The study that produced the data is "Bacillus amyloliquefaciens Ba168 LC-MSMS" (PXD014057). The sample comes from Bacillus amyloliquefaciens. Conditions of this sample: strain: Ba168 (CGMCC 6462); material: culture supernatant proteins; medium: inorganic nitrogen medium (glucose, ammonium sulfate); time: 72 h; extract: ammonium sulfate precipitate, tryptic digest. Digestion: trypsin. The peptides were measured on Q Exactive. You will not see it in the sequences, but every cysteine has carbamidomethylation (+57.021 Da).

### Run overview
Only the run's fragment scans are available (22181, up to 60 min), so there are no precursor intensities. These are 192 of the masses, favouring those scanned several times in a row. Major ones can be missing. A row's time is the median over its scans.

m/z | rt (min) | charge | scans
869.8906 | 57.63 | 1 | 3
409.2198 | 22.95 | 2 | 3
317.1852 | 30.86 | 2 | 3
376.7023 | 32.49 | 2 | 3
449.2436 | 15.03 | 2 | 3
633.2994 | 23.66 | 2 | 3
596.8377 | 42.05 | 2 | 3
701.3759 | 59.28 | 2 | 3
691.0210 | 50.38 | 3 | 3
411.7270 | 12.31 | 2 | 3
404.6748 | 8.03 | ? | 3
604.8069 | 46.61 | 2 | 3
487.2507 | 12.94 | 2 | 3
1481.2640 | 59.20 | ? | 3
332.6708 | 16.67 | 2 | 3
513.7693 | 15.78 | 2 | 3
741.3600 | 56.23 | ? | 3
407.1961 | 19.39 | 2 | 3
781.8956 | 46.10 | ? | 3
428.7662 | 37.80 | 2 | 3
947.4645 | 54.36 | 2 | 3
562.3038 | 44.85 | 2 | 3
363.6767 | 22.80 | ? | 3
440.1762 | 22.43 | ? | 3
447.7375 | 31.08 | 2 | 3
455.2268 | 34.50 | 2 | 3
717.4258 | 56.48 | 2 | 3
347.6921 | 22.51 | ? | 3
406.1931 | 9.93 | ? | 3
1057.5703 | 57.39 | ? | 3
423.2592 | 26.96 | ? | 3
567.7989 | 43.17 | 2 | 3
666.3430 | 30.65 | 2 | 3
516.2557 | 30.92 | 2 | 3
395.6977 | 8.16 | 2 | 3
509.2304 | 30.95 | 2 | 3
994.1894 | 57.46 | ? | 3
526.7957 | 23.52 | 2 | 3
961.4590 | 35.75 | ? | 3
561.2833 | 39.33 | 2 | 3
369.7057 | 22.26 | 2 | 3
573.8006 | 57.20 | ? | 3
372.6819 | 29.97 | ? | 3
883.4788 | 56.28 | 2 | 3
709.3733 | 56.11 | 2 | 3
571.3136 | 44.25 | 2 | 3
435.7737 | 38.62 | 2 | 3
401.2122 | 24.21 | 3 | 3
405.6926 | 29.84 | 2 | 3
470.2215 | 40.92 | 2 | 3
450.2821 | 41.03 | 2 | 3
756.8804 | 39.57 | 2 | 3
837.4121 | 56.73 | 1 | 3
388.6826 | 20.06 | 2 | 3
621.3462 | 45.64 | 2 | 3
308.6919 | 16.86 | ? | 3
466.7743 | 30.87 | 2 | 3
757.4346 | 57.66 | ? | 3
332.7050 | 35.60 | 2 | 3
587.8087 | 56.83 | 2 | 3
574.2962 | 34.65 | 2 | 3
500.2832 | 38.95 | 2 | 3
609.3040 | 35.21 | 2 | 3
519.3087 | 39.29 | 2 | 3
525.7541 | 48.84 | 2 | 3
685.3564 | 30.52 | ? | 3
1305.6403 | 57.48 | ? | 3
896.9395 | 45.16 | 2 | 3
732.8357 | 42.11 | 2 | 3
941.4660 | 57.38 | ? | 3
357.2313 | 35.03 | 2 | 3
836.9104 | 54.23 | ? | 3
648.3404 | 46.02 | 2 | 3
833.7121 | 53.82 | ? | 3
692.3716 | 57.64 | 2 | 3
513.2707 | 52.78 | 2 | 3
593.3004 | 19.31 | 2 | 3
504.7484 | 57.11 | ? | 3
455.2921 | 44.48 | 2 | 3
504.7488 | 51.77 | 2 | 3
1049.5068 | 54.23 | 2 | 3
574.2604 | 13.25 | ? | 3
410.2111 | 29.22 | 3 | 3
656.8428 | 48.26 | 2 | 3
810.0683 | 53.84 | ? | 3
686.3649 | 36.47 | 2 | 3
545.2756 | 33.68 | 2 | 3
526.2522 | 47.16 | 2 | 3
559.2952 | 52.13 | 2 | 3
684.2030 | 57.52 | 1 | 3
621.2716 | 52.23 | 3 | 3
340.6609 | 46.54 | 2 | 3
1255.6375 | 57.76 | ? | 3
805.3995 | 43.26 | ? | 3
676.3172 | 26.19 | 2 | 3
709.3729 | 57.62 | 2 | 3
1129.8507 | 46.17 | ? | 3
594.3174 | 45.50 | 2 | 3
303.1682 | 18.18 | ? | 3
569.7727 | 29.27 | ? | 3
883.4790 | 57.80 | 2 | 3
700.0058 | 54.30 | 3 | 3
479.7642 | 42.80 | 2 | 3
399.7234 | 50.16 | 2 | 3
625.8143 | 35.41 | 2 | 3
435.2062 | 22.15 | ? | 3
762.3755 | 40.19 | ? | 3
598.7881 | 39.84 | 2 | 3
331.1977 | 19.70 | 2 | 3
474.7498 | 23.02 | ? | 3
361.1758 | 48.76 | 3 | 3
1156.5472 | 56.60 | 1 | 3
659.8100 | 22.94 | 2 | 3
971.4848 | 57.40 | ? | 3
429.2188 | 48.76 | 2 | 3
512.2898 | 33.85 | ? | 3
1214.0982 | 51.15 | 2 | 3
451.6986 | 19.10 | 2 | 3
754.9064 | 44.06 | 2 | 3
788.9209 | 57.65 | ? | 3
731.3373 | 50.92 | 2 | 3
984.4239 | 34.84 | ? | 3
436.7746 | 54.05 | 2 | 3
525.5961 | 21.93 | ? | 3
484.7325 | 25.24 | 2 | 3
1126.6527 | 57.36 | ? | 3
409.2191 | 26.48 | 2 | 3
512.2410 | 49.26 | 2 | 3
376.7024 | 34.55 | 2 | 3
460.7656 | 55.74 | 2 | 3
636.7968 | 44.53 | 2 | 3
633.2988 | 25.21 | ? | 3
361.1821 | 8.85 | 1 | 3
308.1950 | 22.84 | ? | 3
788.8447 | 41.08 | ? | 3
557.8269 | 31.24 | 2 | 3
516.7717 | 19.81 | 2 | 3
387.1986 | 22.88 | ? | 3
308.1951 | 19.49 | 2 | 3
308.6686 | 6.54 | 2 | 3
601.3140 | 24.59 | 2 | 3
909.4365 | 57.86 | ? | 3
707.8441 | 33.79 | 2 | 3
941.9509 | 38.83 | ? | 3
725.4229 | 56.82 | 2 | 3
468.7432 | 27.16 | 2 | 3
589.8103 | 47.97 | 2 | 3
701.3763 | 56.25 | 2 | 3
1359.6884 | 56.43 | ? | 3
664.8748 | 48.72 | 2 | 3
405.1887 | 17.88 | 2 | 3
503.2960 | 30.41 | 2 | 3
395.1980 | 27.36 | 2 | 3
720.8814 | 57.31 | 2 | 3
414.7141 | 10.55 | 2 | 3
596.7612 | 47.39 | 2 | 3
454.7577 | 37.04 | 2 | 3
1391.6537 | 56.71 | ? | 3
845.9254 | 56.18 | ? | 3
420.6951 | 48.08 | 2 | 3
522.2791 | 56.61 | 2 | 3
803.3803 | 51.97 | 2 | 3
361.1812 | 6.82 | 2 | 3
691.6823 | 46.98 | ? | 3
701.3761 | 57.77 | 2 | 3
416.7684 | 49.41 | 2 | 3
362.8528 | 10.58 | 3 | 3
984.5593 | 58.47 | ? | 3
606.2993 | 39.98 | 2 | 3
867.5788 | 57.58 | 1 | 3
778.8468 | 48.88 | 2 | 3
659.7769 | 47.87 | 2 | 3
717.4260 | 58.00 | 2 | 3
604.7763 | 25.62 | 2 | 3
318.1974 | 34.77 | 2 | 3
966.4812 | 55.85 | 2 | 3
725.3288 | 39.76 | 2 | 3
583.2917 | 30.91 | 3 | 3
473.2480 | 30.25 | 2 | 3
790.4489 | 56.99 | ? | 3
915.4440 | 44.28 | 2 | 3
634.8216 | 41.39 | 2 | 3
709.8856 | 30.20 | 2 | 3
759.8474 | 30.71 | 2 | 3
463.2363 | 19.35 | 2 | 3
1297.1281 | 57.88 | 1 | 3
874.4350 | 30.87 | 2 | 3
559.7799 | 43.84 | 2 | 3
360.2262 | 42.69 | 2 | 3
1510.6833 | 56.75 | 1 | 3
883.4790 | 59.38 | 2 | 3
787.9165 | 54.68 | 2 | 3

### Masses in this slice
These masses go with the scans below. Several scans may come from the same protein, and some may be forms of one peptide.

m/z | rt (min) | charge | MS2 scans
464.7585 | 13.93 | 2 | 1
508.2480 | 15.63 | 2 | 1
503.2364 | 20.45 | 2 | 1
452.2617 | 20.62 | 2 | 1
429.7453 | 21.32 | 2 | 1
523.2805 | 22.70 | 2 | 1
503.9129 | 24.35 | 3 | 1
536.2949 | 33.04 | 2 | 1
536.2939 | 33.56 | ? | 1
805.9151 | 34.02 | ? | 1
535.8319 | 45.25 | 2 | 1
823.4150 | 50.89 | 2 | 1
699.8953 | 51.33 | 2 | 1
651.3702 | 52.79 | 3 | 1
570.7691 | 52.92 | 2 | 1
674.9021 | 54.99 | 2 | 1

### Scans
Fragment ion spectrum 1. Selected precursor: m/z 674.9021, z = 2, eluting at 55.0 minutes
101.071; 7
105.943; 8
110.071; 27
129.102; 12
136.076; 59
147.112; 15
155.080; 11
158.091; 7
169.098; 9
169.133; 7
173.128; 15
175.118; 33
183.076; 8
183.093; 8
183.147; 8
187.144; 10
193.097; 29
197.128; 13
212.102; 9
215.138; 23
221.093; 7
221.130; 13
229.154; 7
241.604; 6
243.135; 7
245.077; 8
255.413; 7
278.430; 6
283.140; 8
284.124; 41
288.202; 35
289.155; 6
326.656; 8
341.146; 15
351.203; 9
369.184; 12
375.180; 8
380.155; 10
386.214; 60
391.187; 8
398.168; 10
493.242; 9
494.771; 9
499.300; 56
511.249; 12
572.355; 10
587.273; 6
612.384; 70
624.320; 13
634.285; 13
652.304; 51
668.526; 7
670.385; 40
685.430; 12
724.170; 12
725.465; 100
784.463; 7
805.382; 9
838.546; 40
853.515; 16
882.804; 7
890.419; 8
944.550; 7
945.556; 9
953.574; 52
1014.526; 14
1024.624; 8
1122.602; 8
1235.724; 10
Interpreted peaks: 175.118 [y1 +R] | 386.214 [y3 +PN] | 499.300 [y4 +I] | 612.384 [y5 +I] | 725.465 [y6 +L] | 838.546 [y7 +I] | 953.574 [y8 +D] | 1024.624 [y9 +A] | 1235.724 [y12 +GGP] | 511.249 [b6] | 158.091 [y1-NH3] | 369.184 [y3-NH3] | 493.242 [b6-H2O] | 212.102 [int. GGP] | 283.140 [int. GGPA] | 284.124 [int. PAD] | 341.146 [int. GPAD]
First choice: IGGPADILIIPNR (99%)

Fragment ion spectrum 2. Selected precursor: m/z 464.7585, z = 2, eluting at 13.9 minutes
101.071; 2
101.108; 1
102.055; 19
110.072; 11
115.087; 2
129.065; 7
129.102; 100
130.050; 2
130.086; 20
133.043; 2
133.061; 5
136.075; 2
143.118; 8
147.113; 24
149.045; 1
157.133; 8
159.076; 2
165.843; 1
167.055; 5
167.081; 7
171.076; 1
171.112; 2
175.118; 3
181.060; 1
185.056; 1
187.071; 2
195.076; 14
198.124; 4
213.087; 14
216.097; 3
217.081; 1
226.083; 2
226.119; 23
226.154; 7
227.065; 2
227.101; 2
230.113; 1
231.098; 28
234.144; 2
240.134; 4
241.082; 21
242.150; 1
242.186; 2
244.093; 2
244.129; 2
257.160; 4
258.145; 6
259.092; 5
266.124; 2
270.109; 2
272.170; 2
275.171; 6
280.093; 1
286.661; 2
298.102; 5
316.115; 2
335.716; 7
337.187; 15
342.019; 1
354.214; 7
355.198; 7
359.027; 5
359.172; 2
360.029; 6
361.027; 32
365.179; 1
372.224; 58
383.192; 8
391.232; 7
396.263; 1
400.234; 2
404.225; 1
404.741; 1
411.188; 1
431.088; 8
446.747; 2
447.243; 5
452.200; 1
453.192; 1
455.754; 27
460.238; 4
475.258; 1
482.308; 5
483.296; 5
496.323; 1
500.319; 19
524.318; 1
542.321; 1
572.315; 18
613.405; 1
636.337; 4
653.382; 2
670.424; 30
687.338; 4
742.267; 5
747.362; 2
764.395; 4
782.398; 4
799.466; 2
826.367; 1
Interpreted peaks: 147.113 [y1 +K] | 275.171 [y2 +Q] | 372.224 [y3 +P] | 500.319 [y4 +K] | 613.405 [y5 +L] | 670.424 [y6 +G] | 335.716 [y6++] | 799.466 [y7 +E] | 400.234 [y7++] | 259.092 [b2 +EE] | 316.115 [b3 +G] | 782.398 [b7] | 129.102 [y1-H2O] | 130.086 [y1-NH3] | 257.160 [y2-H2O] | 258.145 [y2-NH3] | 354.214 [y3-H2O] | 355.198 [y3-NH3] | 482.308 [y4-H2O] | 483.296 [y4-NH3] | 242.150 [y4-NH3++] | 391.232 [y7-H2O++] | 241.082 [b2-H2O] | 298.102 [b3-H2O] | 411.188 [b4-H2O] | 636.337 [b6-H2O] | 764.395 [b7-H2O] | 383.192 [b7-NH3++] | 102.055 [a1] | 231.098 [a2] | 455.754 [precursor-H2O++] | 143.118 [int. GL-CO] | 159.076 [int. EG-CO] | 171.112 [int. GL] | 187.071 [int. EG] | 198.124 [int. PQ-CO] | 226.119 [int. PQ] | 226.154 [int. KP] | 242.186 [int. LK] | 396.263 [int. GLKP] | 101.071 [immonium Q] | 101.108 [immonium K]
First choice: EEGLKPQK (99%)

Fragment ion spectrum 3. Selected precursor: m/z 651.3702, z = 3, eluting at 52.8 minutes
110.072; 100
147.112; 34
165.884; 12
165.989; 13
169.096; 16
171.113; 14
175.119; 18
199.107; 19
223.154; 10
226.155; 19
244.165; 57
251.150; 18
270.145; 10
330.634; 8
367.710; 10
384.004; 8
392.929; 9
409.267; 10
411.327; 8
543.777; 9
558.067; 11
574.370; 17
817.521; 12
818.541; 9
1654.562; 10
Interpreted peaks: 147.112 [y1 +K] | 244.165 [y2 +P] | 817.521 [y7] | 409.267 [y7++] | 199.107 [b2 +TP] | 270.145 [b3 +A] | 367.710 [b7++] | 226.155 [y2-H2O] | 171.113 [a2] | 169.096 [int. PA] | 223.154 [int. LH-CO] | 251.150 [int. LH] | 574.370 [int. PLIHL] | 110.072 [immonium H]
First choice: TPALTLHEGNTPLIHLPK (90%)

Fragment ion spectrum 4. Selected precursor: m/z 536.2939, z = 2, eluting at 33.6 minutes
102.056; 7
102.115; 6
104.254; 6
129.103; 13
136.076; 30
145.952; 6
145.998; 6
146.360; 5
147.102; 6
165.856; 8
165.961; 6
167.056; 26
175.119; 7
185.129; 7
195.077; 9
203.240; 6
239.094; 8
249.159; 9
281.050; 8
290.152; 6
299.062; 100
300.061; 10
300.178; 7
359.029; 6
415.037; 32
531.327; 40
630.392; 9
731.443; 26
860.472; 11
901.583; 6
Interpreted peaks: 175.119 [y1 +R] | 531.327 [y5] | 630.392 [y6 +V] | 731.443 [y7 +T] | 860.472 [y8 +E] | 195.077 [b2-NH3] | 102.056 [immonium E]
First choice: NPETVATAIR (99%)

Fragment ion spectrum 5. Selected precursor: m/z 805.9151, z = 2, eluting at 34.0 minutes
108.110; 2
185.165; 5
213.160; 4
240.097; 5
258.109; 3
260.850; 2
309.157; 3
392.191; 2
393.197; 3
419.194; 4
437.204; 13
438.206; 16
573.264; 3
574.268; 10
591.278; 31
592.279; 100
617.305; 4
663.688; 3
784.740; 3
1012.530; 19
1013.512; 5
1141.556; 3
Interpreted peaks: 617.305 [y5] | 1012.530 [y9] | 1141.556 [y10 +E] | 213.160 [b2 +VL] | 185.165 [a2]
First choice: VLEQEPLANHTTMK (90%)

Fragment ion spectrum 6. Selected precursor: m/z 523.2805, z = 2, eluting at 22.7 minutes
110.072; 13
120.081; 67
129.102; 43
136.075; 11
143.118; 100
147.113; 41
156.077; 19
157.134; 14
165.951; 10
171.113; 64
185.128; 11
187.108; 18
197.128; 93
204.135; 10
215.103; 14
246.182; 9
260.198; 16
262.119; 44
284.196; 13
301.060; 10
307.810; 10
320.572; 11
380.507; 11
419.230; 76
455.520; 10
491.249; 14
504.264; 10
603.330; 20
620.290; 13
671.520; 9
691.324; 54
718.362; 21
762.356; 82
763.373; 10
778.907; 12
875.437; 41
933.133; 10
Interpreted peaks: 147.113 [y1 +K] | 204.135 [y2 +G] | 491.249 [y5 +ESA] | 620.290 [y6 +E] | 691.324 [y7 +A] | 762.356 [y8 +A] | 875.437 [y9 +L] | 171.113 [b2 +AV] | 284.196 [b3 +L] | 129.102 [y1-H2O] | 187.108 [y2-NH3] | 143.118 [a2] | 157.134 [int. LA-CO] | 185.128 [int. LA]
First choice: AVLAAEESAGK (99%)

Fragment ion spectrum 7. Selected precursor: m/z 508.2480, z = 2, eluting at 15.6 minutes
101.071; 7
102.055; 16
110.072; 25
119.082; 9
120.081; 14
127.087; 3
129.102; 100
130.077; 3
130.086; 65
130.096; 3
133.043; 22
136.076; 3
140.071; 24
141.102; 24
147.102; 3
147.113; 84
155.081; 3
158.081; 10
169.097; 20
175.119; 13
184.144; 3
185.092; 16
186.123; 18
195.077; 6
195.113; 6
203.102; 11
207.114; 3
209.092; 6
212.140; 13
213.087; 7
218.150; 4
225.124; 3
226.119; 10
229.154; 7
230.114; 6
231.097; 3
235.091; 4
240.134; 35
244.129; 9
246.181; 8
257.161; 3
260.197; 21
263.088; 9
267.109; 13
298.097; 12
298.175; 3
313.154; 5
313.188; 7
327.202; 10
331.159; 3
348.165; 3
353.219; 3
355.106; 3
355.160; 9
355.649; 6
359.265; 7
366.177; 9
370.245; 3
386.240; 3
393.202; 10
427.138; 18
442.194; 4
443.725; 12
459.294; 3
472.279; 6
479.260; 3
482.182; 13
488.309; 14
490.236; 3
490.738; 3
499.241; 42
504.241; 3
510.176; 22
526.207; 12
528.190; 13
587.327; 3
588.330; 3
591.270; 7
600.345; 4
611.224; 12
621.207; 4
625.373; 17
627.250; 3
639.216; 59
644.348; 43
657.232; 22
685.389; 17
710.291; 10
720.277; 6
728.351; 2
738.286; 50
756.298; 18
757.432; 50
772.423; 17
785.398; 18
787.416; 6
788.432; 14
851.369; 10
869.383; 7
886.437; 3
Interpreted peaks: no ion series assigned
First choice: unidentified

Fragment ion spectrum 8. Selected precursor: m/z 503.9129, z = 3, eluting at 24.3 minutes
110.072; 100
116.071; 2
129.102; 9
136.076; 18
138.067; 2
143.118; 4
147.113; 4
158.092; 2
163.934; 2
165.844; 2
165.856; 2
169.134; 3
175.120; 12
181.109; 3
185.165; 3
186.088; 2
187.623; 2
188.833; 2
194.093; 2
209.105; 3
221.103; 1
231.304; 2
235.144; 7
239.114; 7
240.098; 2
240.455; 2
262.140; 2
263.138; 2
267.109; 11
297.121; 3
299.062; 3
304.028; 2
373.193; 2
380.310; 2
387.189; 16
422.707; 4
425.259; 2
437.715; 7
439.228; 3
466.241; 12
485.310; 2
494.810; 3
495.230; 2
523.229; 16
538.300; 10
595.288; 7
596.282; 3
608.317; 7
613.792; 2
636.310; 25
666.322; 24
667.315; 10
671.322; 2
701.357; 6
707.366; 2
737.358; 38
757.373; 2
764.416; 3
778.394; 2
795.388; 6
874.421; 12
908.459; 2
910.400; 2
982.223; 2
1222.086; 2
Interpreted peaks: 175.120 [y1 +R] | 466.241 [y4 +GYA] | 595.288 [y5 +E] | 666.322 [y6 +A] | 737.358 [y7 +A] | 874.421 [y8 +H] | 437.715 [y8++] | 267.109 [b2 +HE] | 523.229 [b5 +QGA] | 636.310 [b6 +I] | 387.189 [b7++ +H] | 422.707 [b8++ +A] | 158.092 [y1-NH3] | 239.114 [a2] | 495.230 [a5] | 608.317 [a6] | 181.109 [int. HA-CO] | 186.088 [int. QG] | 209.105 [int. HA] | 110.072 [immonium H] | 136.076 [immonium Y]
First choice: HEQGAIHAAEGYAR (99%)

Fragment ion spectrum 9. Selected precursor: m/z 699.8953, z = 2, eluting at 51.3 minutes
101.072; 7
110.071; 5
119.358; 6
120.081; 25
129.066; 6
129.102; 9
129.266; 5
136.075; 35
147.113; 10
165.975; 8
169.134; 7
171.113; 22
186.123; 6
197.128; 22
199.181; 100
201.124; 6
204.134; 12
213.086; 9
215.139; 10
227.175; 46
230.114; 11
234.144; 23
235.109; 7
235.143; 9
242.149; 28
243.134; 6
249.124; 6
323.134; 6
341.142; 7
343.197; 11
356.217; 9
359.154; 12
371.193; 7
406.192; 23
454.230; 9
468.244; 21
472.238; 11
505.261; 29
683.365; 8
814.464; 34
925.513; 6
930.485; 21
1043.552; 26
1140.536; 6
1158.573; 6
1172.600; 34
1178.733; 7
Interpreted peaks: 147.113 [y1 +K] | 234.144 [y2 +S] | 406.192 [y4 +GD] | 505.261 [y5 +V] | 814.464 [y8 +IPV] | 227.175 [b2 +II] | 356.217 [b3 +E] | 129.102 [y1-H2O] | 683.365 [y7-H2O] | 199.181 [a2] | 169.134 [int. PV-CO] | 197.128 [int. PV] | 215.139 [int. IE-CO] | 230.114 [int. TQ] | 242.149 [int. QI] | 243.134 [int. IE] | 341.142 [int. ETQ-H2O] | 343.197 [int. TQI] | 359.154 [int. ETQ] | 371.193 [int. VVGD] | 468.244 [int. PVVGD] | 472.238 [int. IETQ] | 101.072 [immonium Q]
First choice: IIETQIPVVGDSK (99%)

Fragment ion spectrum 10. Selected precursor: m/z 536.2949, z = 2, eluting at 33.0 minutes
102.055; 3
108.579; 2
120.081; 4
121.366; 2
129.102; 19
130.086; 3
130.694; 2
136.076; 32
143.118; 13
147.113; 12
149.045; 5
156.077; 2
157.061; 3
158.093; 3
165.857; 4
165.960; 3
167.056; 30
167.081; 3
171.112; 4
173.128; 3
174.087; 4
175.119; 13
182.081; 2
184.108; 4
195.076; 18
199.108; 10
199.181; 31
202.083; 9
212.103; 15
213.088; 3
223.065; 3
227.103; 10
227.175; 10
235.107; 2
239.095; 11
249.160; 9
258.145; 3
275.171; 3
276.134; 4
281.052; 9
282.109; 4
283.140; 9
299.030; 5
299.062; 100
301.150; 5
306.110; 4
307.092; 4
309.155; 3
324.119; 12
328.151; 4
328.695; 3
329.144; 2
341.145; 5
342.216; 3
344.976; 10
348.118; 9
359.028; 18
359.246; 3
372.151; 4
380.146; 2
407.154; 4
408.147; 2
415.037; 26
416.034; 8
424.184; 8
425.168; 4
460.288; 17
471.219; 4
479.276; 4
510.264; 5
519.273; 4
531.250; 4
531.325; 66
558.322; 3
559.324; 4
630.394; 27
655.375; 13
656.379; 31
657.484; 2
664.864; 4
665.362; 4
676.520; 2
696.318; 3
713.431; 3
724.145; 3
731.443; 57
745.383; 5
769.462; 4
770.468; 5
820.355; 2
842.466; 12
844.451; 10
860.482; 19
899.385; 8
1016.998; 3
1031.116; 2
The same precursor as scan 4. The peaks in common include scan 4's y1, y5, y6, y7 and y8.
Interpreted peaks: 175.119 [y1 +R] | 460.288 [y4 +TAI] | 531.325 [y5 +A] | 630.394 [y6 +V] | 731.443 [y7 +T] | 860.482 [y8 +E] | 479.276 [y9++ +P] | 212.103 [b2 +NP] | 341.145 [b3 +E] | 158.093 [y1-NH3] | 342.216 [y3-NH3] | 713.431 [y7-H2O] | 842.466 [y8-H2O] | 195.076 [b2-NH3] | 324.119 [b3-NH3] | 424.184 [b4-H2O] | 425.168 [b4-NH3] | 696.318 [b7-NH3] | 184.108 [a2] | 328.151 [int. PET] | 102.055 [immonium E]
First choice: NPETVATAIR (99%)

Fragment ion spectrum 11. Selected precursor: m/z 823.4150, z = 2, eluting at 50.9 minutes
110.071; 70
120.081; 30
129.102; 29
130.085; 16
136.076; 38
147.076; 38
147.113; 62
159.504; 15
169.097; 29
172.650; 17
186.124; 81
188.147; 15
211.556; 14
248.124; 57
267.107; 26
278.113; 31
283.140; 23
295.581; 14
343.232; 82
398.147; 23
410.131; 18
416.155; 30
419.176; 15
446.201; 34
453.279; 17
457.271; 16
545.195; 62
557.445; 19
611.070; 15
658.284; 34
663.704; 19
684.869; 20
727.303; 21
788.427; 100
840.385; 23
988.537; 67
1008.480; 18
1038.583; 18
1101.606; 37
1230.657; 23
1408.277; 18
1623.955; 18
Interpreted peaks: 147.113 [y1 +K] | 343.232 [y3 +PV] | 788.427 [y7] | 988.537 [y9 +SL] | 1230.657 [y11 +EI] | 416.155 [b3 +YDH] | 545.195 [b4 +E] | 658.284 [b5 +I] | 129.102 [y1-H2O] | 130.085 [y1-NH3] | 453.279 [y4-H2O] | 398.147 [b3-H2O] | 727.303 [b6-H2O] | 840.385 [b7-H2O] | 267.107 [int. HE] | 446.201 [int. PGYQ] | 110.071 [immonium H] | 136.076 [immonium Y]
First choice: YDHEISLPGYQPVK (90%)

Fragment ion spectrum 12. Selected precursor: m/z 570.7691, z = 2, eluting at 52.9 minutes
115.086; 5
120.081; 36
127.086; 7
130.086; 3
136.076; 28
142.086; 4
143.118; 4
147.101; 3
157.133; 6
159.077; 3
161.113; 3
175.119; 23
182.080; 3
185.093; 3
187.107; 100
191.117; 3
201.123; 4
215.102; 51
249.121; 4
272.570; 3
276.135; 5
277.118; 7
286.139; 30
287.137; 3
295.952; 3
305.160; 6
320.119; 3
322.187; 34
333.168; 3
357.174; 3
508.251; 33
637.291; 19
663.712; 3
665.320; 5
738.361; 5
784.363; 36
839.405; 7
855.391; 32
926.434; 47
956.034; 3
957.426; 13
Interpreted peaks: 175.119 [y1 +R] | 322.187 [y2 +F] | 508.251 [y4 +GE] | 637.291 [y5 +E] | 784.363 [y6 +F] | 855.391 [y7 +A] | 926.434 [y8 +A] | 215.102 [b2 +DV] | 286.139 [b3 +A] | 357.174 [b4 +A] | 305.160 [y2-NH3] | 187.107 [a2] | 249.121 [int. FE-CO] | 277.118 [int. FE] | 120.081 [immonium F]
First choice: DVAAFEGEFR (99%)

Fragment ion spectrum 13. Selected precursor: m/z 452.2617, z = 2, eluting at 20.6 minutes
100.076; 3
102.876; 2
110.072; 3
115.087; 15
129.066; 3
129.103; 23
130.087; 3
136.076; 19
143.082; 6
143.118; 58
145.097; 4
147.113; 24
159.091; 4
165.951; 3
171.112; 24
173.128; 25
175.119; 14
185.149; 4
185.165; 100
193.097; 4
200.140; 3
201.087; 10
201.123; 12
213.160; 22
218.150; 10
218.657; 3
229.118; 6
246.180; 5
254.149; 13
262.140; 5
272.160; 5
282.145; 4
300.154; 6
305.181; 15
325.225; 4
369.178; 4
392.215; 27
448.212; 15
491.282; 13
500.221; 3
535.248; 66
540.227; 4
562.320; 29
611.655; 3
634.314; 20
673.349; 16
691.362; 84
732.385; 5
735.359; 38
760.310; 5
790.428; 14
Interpreted peaks: 147.113 [y1 +K] | 218.150 [y2 +A] | 305.181 [y3 +S] | 392.215 [y4 +S] | 491.282 [y5 +V] | 562.320 [y6 +A] | 691.362 [y7 +E] | 790.428 [y8 +V] | 213.160 [b2 +LV] | 129.103 [y1-H2O] | 130.087 [y1-NH3] | 200.140 [y2-H2O] | 201.123 [y2-NH3] | 673.349 [y7-H2O] | 185.165 [a2] | 143.118 [int. AV-CO] | 171.112 [int. AV] | 201.087 [int. EA] | 229.118 [int. VE] | 282.145 [int. VEA-H2O] | 300.154 [int. VEA]
First choice: LVEAVSSAK (99%)

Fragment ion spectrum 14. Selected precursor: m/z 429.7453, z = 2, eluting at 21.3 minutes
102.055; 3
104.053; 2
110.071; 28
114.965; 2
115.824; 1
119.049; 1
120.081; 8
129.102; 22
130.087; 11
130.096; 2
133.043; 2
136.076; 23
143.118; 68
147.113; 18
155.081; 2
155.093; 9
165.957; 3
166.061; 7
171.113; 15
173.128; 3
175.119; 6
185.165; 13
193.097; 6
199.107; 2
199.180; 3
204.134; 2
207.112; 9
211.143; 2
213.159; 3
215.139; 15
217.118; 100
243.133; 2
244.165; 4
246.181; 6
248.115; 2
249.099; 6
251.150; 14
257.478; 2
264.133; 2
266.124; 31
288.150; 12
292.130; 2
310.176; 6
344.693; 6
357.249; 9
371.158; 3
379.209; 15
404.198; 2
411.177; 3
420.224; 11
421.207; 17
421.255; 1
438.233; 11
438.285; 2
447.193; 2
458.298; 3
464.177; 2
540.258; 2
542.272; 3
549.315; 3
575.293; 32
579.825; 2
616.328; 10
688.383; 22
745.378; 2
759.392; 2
Interpreted peaks: 147.113 [y1 +K] | 310.176 [y2 +Y] | 438.233 [y3 +Q] | 575.293 [y4 +H] | 288.150 [y4++] | 688.383 [y5 +I] | 344.693 [y5++] | 171.113 [b2 +GL] | 421.255 [b4 +IH] | 549.315 [b5 +Q] | 129.102 [y1-H2O] | 130.087 [y1-NH3] | 420.224 [y3-H2O] | 421.207 [y3-NH3] | 143.118 [a2] | 251.150 [int. IH] | 264.133 [int. QY-CO] | 266.124 [int. HQ] | 292.130 [int. QY] | 379.209 [int. IHQ] | 542.272 [int. IHQY] | 110.071 [immonium H] | 136.076 [immonium Y]
First choice: GLIHQYK (99%)

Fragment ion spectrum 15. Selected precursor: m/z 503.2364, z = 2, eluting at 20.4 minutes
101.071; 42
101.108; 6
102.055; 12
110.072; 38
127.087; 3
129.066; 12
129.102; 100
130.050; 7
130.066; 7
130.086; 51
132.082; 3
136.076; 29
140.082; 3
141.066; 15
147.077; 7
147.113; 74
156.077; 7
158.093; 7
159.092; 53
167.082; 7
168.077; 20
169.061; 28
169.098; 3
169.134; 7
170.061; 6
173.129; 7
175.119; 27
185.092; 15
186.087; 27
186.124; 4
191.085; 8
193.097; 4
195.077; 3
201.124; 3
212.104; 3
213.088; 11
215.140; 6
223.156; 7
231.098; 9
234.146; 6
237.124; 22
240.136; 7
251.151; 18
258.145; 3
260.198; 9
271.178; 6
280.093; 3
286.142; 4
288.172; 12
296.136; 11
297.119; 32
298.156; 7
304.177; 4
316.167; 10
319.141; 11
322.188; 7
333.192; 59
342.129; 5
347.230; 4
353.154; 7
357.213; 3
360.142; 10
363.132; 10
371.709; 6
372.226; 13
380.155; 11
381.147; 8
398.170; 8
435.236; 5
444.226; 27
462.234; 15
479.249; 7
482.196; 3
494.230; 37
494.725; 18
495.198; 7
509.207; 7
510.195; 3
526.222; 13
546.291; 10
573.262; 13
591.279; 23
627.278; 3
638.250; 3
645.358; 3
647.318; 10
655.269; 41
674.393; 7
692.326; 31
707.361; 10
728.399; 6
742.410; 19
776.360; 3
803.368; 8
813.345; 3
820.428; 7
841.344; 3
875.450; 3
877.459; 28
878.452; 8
Interpreted peaks: 147.113 [y1 +K] | 333.192 [y2 +W] | 462.234 [y3 +E] | 591.279 [y4 +E] | 692.326 [y5 +T] | 186.087 [b2 +QG] | 129.102 [y1-H2O] | 130.086 [y1-NH3] | 316.167 [y2-NH3] | 444.226 [y3-H2O] | 573.262 [y4-H2O] | 168.077 [b2-H2O] | 169.061 [b2-NH3] | 296.136 [b3-H2O] | 297.119 [b3-NH3] | 398.170 [b4-NH3] | 526.222 [b5-H2O] | 655.269 [b6-H2O] | 841.344 [b7-H2O] | 101.071 [a1] | 158.093 [a2] | 494.230 [precursor-H2O++] | 494.725 [precursor-NH3++] | 213.088 [int. TE-H2O] | 231.098 [int. TE] | 342.129 [int. TEE-H2O] | 360.142 [int. TEE] | 101.108 [immonium K] | 102.055 [immonium E] | 159.092 [immonium W]
First choice: QGQTEEWK (99%)

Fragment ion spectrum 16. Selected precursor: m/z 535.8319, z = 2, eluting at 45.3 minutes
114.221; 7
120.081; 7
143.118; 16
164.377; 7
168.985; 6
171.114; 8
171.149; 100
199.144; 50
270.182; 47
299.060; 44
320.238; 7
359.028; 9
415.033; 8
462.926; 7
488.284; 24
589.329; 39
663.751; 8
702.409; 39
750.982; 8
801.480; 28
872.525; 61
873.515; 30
Interpreted peaks: 488.284 [y5] | 589.329 [y6 +T] | 702.409 [y7 +L] | 801.480 [y8 +V] | 872.525 [y9 +A] | 199.144 [b2 +VV] | 270.182 [b3 +A] | 171.149 [a2] | 143.118 [int. VA-CO] | 171.114 [int. VA]
First choice: VVAVLTGNGLK (99%)

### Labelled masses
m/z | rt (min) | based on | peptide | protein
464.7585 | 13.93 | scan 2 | EEGLKPQK | ilvB
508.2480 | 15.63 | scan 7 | unknown | -
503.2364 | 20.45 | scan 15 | QGQTEEWK | ilvB
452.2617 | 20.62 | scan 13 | LVEAVSSAK | ilvB
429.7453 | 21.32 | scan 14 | GLIHQYK | thrC
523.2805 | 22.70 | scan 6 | AVLAAEESAGK | thrC
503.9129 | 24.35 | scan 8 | HEQGAIHAAEGYAR | ilvB
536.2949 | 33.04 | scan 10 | NPETVATAIR | thrC
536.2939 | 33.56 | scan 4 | NPETVATAIR | thrC
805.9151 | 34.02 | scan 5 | VLEQEPLANHTTMK | murB
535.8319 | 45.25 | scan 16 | VVAVLTGNGLK | thrC
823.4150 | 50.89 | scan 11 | YDHEISLPGYQPVK | ilvB
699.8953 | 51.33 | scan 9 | IIETQIPVVGDSK | ilvB
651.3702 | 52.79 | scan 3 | TPALTLHEGNTPLIHLPK | thrC
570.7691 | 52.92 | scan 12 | DVAAFEGEFR | ilvB
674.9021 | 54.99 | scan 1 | IGGPADILIIPNR | murB

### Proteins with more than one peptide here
- Scans 1 and 5: 2 peptides of UDP-N-acetylenolpyruvoylglucosamine reductase (murB, A0AAP4DIQ7). These scans cover residues 16-42 of its 303 residues.
- Scans 2, 8, 9, 11, 12, 13 and 15: 7 peptides of Acetolactate synthase (ilvB, A0AAP4DH56). These scans cover residues 63-76, 177-200, 210-218, 324-336, 349-356 and 375-382 of its 574 residues.
- Scans 3, 4, 6, 10, 14 and 16: 5 peptides of Threonine synthase (thrC, A0AAP3YH25). These scans cover residues 4-10, 19-36, 230-239, 249-259 and 309-319 of its 352 residues.